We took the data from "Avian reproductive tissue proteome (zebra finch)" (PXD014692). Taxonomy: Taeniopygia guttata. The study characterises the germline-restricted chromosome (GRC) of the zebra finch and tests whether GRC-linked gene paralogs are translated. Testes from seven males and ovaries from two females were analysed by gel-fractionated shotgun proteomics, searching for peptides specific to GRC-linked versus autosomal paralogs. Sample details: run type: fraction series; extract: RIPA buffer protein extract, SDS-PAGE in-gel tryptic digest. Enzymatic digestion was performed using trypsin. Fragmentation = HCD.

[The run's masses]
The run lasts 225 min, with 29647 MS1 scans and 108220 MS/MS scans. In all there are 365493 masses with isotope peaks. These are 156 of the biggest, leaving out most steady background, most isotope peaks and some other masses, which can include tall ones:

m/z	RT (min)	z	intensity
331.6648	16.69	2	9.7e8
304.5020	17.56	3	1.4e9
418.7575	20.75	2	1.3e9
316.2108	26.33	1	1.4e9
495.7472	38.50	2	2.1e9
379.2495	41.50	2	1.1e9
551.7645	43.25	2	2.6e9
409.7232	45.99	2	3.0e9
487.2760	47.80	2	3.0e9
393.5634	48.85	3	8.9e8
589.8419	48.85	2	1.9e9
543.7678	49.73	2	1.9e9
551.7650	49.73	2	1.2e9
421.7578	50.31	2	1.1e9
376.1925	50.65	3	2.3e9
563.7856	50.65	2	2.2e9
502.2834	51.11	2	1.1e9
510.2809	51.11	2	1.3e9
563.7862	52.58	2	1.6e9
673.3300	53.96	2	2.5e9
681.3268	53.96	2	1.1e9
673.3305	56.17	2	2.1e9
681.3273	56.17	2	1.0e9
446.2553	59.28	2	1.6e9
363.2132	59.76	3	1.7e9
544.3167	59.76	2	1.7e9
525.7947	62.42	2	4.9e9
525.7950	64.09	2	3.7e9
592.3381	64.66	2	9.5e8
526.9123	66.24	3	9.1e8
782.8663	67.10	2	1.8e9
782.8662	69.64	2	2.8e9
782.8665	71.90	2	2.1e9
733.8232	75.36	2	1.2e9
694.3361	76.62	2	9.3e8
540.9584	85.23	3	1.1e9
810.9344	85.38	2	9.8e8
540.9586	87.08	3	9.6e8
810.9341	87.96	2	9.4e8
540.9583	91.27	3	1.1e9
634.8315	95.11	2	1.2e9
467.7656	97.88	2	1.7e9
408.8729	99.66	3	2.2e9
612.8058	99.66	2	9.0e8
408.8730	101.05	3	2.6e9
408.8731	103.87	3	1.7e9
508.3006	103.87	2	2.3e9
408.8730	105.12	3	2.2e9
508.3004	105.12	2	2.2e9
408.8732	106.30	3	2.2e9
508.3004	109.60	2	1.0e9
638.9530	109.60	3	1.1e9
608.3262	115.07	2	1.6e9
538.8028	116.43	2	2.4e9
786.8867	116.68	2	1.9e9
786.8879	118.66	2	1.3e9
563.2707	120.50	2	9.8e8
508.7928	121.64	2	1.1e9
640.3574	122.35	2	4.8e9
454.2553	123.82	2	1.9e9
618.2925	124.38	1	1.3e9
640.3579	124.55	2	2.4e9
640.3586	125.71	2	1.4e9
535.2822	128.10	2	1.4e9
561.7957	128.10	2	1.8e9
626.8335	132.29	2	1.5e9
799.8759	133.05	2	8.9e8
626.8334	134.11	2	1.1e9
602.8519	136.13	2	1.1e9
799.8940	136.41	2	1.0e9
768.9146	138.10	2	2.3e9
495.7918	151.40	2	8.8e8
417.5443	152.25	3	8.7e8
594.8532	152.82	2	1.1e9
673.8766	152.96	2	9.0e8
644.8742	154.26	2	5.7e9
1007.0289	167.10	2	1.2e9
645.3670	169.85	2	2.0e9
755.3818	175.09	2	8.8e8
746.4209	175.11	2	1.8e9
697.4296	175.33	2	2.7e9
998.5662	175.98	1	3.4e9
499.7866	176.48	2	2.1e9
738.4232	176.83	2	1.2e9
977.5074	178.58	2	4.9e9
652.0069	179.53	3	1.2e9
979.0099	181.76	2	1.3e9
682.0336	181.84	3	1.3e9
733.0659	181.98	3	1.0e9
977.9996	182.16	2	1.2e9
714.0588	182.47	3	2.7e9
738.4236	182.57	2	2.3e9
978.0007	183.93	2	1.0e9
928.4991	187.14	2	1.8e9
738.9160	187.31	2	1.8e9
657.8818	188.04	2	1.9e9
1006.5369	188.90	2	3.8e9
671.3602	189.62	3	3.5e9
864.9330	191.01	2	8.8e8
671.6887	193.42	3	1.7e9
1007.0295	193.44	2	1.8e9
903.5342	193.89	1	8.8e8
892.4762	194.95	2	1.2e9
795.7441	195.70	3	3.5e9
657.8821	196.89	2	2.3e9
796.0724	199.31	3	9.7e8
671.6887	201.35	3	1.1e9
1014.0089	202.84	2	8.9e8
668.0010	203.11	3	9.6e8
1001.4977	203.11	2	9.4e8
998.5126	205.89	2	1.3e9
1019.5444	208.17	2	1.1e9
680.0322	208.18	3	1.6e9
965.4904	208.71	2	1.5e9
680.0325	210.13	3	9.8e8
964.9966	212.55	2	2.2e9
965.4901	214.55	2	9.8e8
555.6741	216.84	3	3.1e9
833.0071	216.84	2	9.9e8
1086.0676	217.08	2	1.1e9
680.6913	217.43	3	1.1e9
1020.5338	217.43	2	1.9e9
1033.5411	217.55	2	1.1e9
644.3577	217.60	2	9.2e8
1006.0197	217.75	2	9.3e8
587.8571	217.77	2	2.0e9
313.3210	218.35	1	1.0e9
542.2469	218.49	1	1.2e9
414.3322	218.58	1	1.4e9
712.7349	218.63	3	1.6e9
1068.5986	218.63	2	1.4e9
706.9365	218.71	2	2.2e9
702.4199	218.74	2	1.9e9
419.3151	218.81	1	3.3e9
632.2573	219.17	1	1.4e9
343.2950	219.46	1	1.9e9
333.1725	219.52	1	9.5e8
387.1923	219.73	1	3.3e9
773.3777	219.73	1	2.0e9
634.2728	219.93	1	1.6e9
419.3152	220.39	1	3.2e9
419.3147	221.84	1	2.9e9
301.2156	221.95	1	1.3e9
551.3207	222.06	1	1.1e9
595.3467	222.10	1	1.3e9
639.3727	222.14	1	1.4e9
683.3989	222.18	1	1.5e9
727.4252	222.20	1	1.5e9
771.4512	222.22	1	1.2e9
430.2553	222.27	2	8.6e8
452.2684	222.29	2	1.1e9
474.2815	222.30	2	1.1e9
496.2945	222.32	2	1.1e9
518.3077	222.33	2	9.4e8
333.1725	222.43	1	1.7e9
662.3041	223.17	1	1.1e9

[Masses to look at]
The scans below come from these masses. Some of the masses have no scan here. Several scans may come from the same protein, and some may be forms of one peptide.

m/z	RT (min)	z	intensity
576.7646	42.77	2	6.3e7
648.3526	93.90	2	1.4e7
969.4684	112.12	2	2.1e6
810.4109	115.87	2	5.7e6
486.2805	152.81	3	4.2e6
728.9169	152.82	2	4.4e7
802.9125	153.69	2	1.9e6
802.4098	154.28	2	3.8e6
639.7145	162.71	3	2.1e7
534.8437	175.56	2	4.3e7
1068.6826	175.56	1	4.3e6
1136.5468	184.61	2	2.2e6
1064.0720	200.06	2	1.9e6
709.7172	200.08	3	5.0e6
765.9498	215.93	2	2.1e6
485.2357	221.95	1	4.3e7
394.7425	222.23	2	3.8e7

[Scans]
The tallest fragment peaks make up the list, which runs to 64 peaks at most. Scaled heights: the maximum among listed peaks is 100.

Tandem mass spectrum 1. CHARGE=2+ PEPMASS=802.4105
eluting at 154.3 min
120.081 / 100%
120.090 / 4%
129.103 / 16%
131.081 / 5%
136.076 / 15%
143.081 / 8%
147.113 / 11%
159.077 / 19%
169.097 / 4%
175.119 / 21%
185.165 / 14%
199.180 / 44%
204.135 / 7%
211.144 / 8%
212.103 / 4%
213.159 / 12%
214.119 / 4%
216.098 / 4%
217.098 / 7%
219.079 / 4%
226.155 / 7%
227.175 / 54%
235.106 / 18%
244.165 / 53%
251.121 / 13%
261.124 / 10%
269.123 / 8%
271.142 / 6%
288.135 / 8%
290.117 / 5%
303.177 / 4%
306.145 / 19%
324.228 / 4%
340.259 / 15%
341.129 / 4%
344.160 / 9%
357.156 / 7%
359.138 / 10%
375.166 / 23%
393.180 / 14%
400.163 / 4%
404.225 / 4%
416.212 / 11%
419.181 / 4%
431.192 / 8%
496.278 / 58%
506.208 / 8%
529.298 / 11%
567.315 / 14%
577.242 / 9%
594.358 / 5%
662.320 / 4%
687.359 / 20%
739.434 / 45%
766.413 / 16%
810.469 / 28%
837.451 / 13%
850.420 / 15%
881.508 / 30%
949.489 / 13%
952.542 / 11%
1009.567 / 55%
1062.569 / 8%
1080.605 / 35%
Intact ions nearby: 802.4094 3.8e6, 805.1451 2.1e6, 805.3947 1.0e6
Peptide call: SAFSMAGAAAPLLGDPK, 0.99
From: Isochorismatase domain containing 2 (ISOC2, A0A674GHN2)
Fragment matches:
mz,ion
120.081,imm. F
496.278,y11-H2O^2
1009.567,y11
227.175,int LL
244.165,y2
739.434,y7
199.180,int LL-CO
1080.605,y12
881.508,y9
810.469,y8
375.166,b4-H2O
159.077,b2
306.145,b3
235.106,int FS
129.103,y1-H2O
393.180,b4
416.212,y4
952.542,y10
529.298,y5
147.113,y1
577.242,b6-H2O
506.208,b5-H2O
211.144,int PL
143.081,int AA
288.135,b3-H2O
226.155,y2-H2O
217.098,int FS-H2O
271.142,int AGAA
131.081,a2
290.117,int SMA
214.119,int AAA
324.228,int PLL
219.079,int SM
169.097,int AP

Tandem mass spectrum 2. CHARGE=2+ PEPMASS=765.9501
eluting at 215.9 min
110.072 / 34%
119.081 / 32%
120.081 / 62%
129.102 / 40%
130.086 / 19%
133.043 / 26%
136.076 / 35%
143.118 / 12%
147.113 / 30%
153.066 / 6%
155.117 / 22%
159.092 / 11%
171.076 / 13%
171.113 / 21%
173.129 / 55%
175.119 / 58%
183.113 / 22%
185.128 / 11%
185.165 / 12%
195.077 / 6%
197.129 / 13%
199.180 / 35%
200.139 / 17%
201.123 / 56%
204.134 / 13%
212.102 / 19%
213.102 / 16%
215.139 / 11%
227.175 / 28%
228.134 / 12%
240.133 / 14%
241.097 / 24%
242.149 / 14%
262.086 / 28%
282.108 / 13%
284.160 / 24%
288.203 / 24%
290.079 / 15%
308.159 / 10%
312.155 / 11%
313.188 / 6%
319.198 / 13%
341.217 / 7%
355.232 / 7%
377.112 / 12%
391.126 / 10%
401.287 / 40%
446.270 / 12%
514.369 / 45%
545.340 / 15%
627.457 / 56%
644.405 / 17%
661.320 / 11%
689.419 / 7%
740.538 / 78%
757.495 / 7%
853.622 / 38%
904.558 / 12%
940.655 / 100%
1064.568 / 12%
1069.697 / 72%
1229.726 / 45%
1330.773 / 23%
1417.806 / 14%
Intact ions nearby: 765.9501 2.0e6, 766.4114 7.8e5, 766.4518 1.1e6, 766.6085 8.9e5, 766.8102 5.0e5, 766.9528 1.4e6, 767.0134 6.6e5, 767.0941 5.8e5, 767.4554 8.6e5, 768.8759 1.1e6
Peptide call: LSTC(cam)ESLLLLLLR, 0.99
From: Isochorismatase domain containing 2 (ISOC2, A0A674GHN2)
Fragment matches:
mz,ion
940.655,y8
740.538,y6
1069.697,y9
175.119,y1
201.123,b2
627.457,y5
173.129,a2
514.369,y4
1229.726,y10
401.287,y3
853.622,y7
199.180,int LL-CO
227.175,int LL
262.086,int TC(cam)
133.043,imm. C(cam)
288.203,y2
284.160,b3-H2O
1330.773,y11
183.113,b2-H2O
290.079,int C(cam)E
1417.806,y12
377.112,int C(cam)ES
391.126,int TC(cam)E

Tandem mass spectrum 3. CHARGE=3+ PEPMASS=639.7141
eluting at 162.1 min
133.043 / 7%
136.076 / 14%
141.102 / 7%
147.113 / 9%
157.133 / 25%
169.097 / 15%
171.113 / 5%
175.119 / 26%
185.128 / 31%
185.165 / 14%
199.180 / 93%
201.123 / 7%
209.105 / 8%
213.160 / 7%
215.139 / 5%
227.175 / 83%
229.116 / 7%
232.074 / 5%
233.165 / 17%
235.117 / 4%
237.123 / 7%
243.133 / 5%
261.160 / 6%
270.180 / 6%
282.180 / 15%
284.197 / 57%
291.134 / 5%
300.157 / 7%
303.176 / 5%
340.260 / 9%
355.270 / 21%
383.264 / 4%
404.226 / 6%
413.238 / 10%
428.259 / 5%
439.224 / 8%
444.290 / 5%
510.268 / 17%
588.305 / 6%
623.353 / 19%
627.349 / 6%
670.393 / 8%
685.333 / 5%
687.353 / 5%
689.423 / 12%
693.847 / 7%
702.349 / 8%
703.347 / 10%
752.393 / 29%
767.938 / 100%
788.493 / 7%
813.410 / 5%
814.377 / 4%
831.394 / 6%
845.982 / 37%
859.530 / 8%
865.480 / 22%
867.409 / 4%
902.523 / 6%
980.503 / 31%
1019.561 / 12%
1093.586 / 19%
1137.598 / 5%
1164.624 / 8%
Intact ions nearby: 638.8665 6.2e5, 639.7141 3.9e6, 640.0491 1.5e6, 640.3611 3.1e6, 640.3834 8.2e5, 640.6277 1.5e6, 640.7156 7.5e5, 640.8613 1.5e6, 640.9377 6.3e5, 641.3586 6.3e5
Peptide call: ILGVPALVAEQRPEVLGR, 0.90
From: Isochorismatase domain containing 2 (ISOC2, A0A674GHN2)
Fragment matches:
mz,ion
767.938,y14^2
199.180,a2
227.175,b2
284.197,b3
845.982,y16^2
185.128,int AL
175.119,y1
157.133,int AL-CO
355.270,a4
282.180,int PAL
169.097,int PA
185.165,int LV-CO
413.238,int LVAE
670.393,y6
300.157,int VAE
213.160,int LV
229.116,int EV
141.102,int PA-CO
201.123,int EV-CO
627.349,y11^2
270.180,int LGV
902.523,y17^2
1137.598,y10-NH3
171.113,int LG
444.290,y4
383.264,b4

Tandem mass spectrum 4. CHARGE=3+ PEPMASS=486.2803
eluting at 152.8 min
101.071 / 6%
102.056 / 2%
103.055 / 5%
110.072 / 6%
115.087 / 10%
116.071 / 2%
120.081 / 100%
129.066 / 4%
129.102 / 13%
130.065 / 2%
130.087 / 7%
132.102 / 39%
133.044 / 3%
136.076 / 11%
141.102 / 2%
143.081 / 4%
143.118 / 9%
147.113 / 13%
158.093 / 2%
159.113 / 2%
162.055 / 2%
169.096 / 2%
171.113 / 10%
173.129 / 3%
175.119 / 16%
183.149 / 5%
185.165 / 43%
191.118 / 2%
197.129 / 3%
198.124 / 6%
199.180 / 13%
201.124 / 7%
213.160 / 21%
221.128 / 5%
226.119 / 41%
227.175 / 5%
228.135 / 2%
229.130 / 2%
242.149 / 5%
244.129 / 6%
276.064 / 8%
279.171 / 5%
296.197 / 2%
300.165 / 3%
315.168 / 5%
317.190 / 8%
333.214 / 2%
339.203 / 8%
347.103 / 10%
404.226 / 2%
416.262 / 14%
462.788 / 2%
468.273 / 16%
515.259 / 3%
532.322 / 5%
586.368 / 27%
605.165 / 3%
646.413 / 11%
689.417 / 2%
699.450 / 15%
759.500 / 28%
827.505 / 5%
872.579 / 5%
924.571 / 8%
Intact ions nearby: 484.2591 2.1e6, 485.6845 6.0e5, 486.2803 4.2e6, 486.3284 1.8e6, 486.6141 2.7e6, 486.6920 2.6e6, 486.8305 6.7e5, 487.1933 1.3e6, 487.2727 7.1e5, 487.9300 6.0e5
Peptide call: GSVAAFPQIVAVAAR, 0.99
From: Isochorismatase domain containing 2 (ISOC2, A0A674GHN2)
Fragment matches:
mz,ion
120.081,imm. F
185.165,int IV-CO
226.119,b3-H2O
586.368,y6
213.160,int IV
175.119,y1
699.450,y7
416.262,y4
115.087,int AA-CO
171.113,int VA
143.118,int VA-CO
317.190,y3
924.571,y9
339.203,int PQI
101.071,imm. Q
244.129,b3
315.168,b4
242.149,int QI
827.505,y8
143.081,int AA
300.165,y3-NH3
515.259,b6-H2O
158.093,y1-NH3
462.788,y9^2
229.130,y2-NH3

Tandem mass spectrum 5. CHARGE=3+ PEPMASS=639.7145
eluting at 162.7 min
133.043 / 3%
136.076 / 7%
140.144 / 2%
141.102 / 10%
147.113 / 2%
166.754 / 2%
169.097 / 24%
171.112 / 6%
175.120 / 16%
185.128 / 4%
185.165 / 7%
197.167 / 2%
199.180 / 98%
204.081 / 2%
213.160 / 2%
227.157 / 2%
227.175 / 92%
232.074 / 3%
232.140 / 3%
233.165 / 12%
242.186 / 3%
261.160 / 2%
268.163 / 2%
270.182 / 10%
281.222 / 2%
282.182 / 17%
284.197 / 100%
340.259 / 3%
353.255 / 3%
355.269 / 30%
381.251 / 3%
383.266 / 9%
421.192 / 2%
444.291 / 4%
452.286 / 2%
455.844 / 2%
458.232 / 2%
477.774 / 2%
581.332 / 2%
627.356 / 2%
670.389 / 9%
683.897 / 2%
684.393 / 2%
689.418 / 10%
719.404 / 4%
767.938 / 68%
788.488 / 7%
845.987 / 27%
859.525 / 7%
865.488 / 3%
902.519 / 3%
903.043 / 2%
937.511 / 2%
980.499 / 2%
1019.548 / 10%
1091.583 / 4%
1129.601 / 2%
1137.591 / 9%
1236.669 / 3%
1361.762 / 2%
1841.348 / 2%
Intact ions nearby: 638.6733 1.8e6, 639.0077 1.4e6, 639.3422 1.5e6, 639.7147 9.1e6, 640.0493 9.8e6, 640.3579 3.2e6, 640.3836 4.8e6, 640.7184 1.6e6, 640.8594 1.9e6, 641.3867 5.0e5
Same precursor as scan 3. Recurring here: that scan's b4, y1, y4, y6, y11^2, y14^2, y16^2 and y17^2.
Peptide call: ILGVPALVAEQRPEVLGR, 0.99
From: Isochorismatase domain containing 2 (ISOC2, A0A674GHN2)
Fragment matches:
mz,ion
284.197,b3
199.180,a2
227.175,b2
767.938,y14^2
355.269,a4
845.987,y16^2
169.097,int PA
282.182,int PAL
175.120,y1
141.102,int PA-CO
270.182,int LGV
383.266,b4
1137.591,y10-NH3
670.389,y6
185.165,int LV-CO
171.112,int LG
185.128,int AL
719.404,y13^2
444.291,y4
381.251,int VPAL
902.519,y17^2
1236.669,y11-NH3
232.140,y2
581.332,int PALVAE
477.774,y8^2
684.393,y12^2+i
937.511,y8-NH3
452.286,int PALVA
627.356,y11^2
683.897,y12^2
213.160,int LV
268.163,int VPA
Apparently also in the isolation window: FLC(cam)AVGTVLTAK/2 at m/z 640.36, with y1 147.113, b2 261.160, b3 421.192, y7 689.418, y8 788.488, y9 859.525, y10 1019.548

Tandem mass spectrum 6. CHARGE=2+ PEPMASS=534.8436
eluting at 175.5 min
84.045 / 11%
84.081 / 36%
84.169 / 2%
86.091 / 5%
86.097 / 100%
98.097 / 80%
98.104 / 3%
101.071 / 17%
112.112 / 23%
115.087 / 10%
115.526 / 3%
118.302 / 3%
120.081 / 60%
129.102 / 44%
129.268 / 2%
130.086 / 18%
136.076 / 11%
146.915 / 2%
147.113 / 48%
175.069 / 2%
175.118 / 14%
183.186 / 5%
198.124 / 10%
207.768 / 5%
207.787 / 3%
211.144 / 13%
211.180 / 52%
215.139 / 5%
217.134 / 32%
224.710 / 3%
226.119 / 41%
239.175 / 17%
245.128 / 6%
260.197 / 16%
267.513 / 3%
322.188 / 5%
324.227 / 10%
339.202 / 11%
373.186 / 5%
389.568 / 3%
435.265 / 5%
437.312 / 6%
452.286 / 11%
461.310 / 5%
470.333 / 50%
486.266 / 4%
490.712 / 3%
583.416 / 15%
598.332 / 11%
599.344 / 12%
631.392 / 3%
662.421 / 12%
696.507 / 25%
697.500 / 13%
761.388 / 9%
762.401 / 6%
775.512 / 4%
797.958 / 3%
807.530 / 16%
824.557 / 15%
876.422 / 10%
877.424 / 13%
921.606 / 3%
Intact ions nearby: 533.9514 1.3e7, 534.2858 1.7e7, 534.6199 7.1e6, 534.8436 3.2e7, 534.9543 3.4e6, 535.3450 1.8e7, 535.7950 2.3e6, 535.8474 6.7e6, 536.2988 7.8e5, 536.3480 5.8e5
Peptide call: FPQILPLIK, 0.99
From: Isochorismatase domain containing 2 (ISOC2, A0A674GHN2)
Fragment matches:
mz,ion
86.097,imm. L/I
120.081,imm. F
470.333,y4
147.113,y1
129.102,y1-H2O
226.119,int PQ
84.081,imm. K-NH3
217.134,a2
696.507,y6
130.086,y1-NH3
101.071,imm. Q
260.197,y2
807.530,y7-NH3
824.557,y7
583.416,y5
211.144,int LP
662.421,int PQILPL
452.286,int PQIL
339.202,int PQI
84.045,imm. Q-NH3
324.227,int ILP
198.124,int PQ-CO
245.128,b2
437.312,int ILPL
373.186,b3
461.310,y8^2
486.266,b4
921.606,y8

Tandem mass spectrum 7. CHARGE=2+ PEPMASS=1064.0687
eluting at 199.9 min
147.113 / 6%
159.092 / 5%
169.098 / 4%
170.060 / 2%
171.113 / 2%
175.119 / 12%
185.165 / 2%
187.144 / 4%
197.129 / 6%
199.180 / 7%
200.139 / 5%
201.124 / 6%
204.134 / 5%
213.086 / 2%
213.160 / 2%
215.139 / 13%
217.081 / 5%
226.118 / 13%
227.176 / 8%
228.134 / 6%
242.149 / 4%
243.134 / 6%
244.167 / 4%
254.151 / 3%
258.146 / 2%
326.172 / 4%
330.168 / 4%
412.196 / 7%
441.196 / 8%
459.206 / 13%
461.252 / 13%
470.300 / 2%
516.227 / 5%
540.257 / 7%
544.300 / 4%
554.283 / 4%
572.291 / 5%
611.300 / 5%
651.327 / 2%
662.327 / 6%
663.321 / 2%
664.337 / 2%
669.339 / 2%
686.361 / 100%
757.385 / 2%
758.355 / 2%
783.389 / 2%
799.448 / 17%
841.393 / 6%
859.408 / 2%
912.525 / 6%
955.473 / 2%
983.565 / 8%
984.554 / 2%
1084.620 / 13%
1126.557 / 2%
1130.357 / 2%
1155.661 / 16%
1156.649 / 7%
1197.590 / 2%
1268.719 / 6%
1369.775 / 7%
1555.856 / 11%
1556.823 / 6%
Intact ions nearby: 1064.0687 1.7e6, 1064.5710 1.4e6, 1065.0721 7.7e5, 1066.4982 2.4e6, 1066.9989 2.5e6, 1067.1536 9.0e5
Peptide call: EITDLGETLATAIIPQWQK, 0.99
From: Alanine--tRNA ligase (AARS1, A0A674HBZ8)
Fragment matches:
mz,ion
686.361,y5
799.448,y6
1155.661,y10
215.139,a2
226.118,int PQ
1084.620,y9
461.252,y3
459.206,b4
1555.856,y14
983.565,y8
227.176,int II
441.196,b4-H2O
1369.775,y12
540.257,int PQWQ
199.180,int II-CO
412.196,int PQW
147.113,y1
243.134,b2
912.525,y7
1268.719,y11
841.393,b8-H2O
611.300,b6-H2O
217.081,int TD
572.291,b5
159.092,imm. W
326.172,b3-H2O
554.283,b5-H2O
544.300,a5
330.168,int ITD
258.146,y2-NH3
171.113,int LG
1197.590,b12-H2O
669.339,y5-NH3
1126.557,b11-H2O
758.355,b7
859.408,b8

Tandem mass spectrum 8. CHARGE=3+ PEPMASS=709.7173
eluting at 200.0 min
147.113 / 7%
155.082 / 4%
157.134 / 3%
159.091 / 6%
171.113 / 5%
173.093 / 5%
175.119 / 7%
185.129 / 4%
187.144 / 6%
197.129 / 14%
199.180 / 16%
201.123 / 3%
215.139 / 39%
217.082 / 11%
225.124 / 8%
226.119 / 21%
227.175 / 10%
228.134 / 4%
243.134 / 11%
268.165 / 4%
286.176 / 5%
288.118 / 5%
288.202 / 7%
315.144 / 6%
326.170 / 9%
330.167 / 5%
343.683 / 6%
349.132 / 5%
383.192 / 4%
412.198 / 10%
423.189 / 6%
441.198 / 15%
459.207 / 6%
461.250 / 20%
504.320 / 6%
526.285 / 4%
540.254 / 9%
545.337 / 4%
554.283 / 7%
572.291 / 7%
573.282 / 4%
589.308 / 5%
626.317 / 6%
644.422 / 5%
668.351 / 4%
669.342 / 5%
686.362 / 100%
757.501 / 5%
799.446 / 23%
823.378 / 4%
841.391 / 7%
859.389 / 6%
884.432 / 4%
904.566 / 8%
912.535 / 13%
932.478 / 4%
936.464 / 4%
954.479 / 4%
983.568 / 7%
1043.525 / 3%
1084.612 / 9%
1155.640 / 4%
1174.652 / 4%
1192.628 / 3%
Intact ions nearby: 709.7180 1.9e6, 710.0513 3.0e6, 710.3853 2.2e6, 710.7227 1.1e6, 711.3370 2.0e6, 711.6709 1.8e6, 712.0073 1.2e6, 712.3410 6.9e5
The same neutral mass as scan 7, in a different charge state and at about the same time. Shared peaks include that scan's y1, y3, y5, y6, y7, y8, y9 and y10.
Peptide call: EITDLGETLATAIIPQWQK, 0.99
From: Alanine--tRNA ligase (AARS1, A0A674HBZ8)
Fragment matches:
mz,ion
686.362,y5
215.139,a2
799.446,y6
226.119,int PQ
461.250,y3
199.180,int II-CO
441.198,b4-H2O
912.535,y7
217.082,int TD
243.134,b2
227.175,int II
412.198,int PQW
326.170,b3-H2O
1084.612,y9
540.254,int PQWQ
225.124,b2-H2O
554.283,b5-H2O
983.568,y8
841.391,b8-H2O
147.113,y1
572.291,b5
315.144,int QW
343.683,y5^2
459.207,b4
159.091,imm. W
286.176,int TLA
669.342,y5-NH3
173.093,int AT
171.113,int LG
589.308,y4
330.167,int ITD
288.118,int GET
954.479,b9-H2O
155.082,int AT-H2O
268.165,int TLA-H2O
185.129,int LA
1155.640,y10
157.134,int LA-CO
1043.525,b10

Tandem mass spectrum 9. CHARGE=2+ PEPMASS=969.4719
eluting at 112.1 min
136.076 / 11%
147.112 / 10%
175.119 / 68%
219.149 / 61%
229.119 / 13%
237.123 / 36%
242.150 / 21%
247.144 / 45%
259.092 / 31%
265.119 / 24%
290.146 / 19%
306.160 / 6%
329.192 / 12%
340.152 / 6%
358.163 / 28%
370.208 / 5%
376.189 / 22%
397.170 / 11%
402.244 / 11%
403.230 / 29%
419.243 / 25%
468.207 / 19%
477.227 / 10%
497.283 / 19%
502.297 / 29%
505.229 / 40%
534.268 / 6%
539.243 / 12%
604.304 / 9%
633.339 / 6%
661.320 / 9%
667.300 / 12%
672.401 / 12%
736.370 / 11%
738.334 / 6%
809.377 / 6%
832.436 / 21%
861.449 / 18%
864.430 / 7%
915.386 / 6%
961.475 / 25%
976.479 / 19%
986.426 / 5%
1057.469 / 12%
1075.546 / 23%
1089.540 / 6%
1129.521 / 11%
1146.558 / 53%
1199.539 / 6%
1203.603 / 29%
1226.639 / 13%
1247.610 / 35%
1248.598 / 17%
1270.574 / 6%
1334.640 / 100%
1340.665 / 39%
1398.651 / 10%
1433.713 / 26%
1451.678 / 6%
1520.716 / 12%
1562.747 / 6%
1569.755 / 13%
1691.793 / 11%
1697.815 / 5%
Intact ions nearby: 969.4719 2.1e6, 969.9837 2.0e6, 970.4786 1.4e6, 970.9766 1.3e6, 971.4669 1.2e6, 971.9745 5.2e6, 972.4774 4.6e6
Peptide call: FVEEVSTGQEC(cam)GIVLDR, 0.99
From: Alanine--tRNA ligase (AARS1, A0A674HBZ8)
Fragment matches:
mz,ion
1334.640,y12
175.119,y1
219.149,a2
1146.558,y10
247.144,b2
505.229,b4
1247.610,y11
259.092,int EE
502.297,y4
403.230,y3
358.163,int VEE
1433.713,y13
961.475,y8
376.189,b3
832.436,y7
290.146,y2
229.119,int VE
672.401,y6
1129.521,y10-NH3
1691.793,y15
604.304,b5
1089.540,y9
340.152,int VEE-H2O
1562.747,y14

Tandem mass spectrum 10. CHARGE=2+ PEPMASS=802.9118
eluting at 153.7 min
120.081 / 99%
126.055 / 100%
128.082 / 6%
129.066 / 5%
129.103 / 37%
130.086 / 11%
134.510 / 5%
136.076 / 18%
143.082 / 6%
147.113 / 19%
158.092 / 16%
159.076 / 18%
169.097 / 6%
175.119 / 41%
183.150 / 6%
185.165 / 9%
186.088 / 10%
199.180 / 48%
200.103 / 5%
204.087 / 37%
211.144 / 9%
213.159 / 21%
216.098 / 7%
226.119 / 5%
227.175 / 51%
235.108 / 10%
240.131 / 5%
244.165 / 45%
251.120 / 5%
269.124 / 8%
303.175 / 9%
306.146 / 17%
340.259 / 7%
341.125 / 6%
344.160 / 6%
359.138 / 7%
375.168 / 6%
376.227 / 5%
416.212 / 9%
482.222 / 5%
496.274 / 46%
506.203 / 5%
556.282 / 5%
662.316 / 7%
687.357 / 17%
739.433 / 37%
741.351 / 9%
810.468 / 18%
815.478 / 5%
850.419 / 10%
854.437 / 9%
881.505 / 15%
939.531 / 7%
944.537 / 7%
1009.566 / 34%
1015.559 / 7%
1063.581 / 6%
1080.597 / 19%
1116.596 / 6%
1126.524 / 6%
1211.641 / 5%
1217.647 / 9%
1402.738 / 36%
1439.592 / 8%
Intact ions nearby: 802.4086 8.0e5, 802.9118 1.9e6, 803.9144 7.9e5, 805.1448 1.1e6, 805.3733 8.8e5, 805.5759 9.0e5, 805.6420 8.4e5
Peptide call: SAFSMAGAAAPLLGDPK as its M+1 isotope, 0.99
From: Isochorismatase domain containing 2 (ISOC2, A0A674GHN2)
Fragment matches:
mz,ion
120.081,imm. F
496.274,int PLLGD
244.165,y2
129.103,y1-H2O
739.433,y7
1009.566,y11
147.113,y1
1080.597,y12
159.076,b2
810.468,y8
306.146,b3
881.505,y9
130.086,y1-NH3
416.212,y4
375.168,b4-H2O
1063.581,y12-NH3
1211.641,y13
200.103,int AGA
506.203,b5-H2O

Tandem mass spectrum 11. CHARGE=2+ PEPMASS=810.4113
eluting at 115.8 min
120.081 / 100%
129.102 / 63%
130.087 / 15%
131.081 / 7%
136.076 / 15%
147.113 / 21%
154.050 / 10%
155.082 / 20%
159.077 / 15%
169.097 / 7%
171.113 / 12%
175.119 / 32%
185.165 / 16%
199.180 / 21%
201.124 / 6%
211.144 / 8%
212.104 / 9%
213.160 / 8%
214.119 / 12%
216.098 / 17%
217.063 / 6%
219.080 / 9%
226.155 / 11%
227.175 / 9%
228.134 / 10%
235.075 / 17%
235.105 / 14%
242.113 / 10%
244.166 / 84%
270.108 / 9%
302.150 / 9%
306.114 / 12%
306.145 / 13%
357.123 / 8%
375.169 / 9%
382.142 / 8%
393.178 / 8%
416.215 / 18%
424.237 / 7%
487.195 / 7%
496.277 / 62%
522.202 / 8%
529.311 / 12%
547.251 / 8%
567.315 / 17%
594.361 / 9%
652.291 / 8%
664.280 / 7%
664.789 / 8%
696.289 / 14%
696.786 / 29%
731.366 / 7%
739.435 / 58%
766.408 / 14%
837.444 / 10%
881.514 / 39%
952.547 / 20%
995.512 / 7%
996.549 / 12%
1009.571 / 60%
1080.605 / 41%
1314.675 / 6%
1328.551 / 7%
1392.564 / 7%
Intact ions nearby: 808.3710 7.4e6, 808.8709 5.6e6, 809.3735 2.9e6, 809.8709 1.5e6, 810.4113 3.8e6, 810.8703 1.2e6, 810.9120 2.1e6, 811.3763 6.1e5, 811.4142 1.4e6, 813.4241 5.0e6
Relative to scan 1, the neutral mass is about 16.00 Da heavier. Shared peaks include that scan's y1, y2, y4, y7, y9, y10, y11 and y12.
Peptide call: SAFSM(ox)AGAAAPLLGDPK, 0.99
From: Isochorismatase domain containing 2 (ISOC2, A0A674GHN2)
Fragment matches:
mz,ion
120.081,imm. F
244.166,y2
129.102,y1-H2O
496.277,int PLLGD
1009.571,y11
739.435,y7
1080.605,y12
881.514,y9
147.113,y1
199.180,int LL-CO
952.547,y10
416.215,y4
235.075,int SM(ox)
159.077,b2
130.087,y1-NH3
306.145,b3
214.119,int AAA
306.114,int SM(ox)A
171.113,int LG
226.155,y2-H2O
227.175,int LL
270.108,int GDP
375.169,b4-H2O
219.080,int M(ox)A
211.144,int PL
382.142,int FSM(ox)
393.178,b4
522.202,b5-H2O
547.251,b6-CH4SO
131.081,a2
169.097,int AP
1314.675,y14
217.063,int SM(ox)-H2O

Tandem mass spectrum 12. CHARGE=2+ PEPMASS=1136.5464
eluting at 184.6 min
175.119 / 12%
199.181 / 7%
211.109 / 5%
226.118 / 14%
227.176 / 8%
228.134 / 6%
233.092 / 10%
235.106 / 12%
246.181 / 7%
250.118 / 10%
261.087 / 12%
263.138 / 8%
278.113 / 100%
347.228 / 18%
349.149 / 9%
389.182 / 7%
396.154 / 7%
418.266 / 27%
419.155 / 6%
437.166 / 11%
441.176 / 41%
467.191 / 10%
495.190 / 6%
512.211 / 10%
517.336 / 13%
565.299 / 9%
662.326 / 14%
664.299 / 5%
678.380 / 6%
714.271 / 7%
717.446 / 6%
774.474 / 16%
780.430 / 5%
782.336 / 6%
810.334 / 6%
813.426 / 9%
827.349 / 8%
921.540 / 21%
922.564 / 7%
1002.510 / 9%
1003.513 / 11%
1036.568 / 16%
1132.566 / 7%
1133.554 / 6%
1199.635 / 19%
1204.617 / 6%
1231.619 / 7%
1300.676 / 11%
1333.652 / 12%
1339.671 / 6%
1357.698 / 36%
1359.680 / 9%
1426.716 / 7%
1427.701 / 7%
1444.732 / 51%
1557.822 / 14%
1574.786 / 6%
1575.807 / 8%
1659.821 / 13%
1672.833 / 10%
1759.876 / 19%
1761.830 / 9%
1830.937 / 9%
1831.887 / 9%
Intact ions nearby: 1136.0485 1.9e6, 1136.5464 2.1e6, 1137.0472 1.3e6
Peptide call: YNYASDLSGTYDFGSLVATVK as its M+1 isotope, 0.99
From: Alanine--tRNA ligase (AARS1, A0A674HBZ8)
Fragment matches:
mz,ion
278.113,b2
1444.732,y14
441.176,b3
1357.698,y13
418.266,y4
921.540,y9
1759.876,y17
1199.635,y11
347.228,y3
1036.568,y10
774.474,y8
1557.822,y15
517.336,y5
261.087,b2-NH3
235.106,int YA
437.166,int YASD
1300.676,y12
512.211,b4
1672.833,y16
250.118,a2
349.149,int NYA
827.349,b7
246.181,y2
714.271,b6
1426.716,y14-H2O
1427.701,y14-NH3
717.446,y7
810.334,b7-NH3
495.190,b4-NH3

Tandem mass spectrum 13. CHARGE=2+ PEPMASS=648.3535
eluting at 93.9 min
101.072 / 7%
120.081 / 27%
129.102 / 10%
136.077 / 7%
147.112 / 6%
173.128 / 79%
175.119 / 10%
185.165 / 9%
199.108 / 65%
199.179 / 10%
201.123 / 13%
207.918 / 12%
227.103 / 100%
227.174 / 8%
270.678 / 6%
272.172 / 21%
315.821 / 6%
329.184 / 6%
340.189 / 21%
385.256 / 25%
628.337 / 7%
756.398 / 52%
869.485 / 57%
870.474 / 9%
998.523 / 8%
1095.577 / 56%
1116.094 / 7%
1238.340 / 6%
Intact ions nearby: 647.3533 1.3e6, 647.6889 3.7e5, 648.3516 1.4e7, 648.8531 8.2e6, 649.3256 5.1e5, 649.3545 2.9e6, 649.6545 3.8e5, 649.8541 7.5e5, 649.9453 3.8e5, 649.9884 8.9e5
Peptide call: TVPELGAQDLPR, 0.99
From: Isochorismatase domain containing 2 (ISOC2, A0A674GHN2)
Fragment matches:
mz,ion
227.103,int PE
173.128,a2
199.108,int PE-CO
869.485,y8
1095.577,y10
756.398,y7
385.256,y3
272.172,y2
201.123,b2
175.119,y1
998.523,y9
101.072,imm. Q
628.337,y5

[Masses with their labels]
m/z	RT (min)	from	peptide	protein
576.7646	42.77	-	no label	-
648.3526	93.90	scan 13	TVPELGAQDLPR	ISOC2
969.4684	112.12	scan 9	FVEEVSTGQEC(cam)GIVLDR	AARS1
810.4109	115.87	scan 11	SAFSM(ox)AGAAAPLLGDPK	ISOC2
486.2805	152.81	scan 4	GSVAAFPQIVAVAAR	ISOC2
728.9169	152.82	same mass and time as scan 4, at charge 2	GSVAAFPQIVAVAAR	ISOC2
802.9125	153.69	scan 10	SAFSMAGAAAPLLGDPK as its M+1 isotope	ISOC2
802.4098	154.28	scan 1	SAFSMAGAAAPLLGDPK	ISOC2
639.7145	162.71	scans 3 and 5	ILGVPALVAEQRPEVLGR	ISOC2
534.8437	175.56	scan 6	FPQILPLIK	ISOC2
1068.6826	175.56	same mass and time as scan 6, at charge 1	FPQILPLIK	ISOC2
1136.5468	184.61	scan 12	YNYASDLSGTYDFGSLVATVK as its M+1 isotope	AARS1
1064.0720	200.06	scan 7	EITDLGETLATAIIPQWQK	AARS1
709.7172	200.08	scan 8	EITDLGETLATAIIPQWQK	AARS1
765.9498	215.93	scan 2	LSTC(cam)ESLLLLLLR	ISOC2
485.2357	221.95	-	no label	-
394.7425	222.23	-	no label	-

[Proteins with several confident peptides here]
- Scans 1, 2, 3, 4, 5, 6, 10, 11 and 13: 6 peptides of Isochorismatase domain containing 2 (ISOC2, A0A674GHN2). These scans cover residues 26-40, 47-76, 80-96, 154-166 and 173-181 of its 201 residues.
- Scans 7, 8, 9 and 12: 3 peptides of Alanine--tRNA ligase (AARS1, A0A674HBZ8). These scans cover residues 518-538, 546-562 and 825-843 of its 999 residues.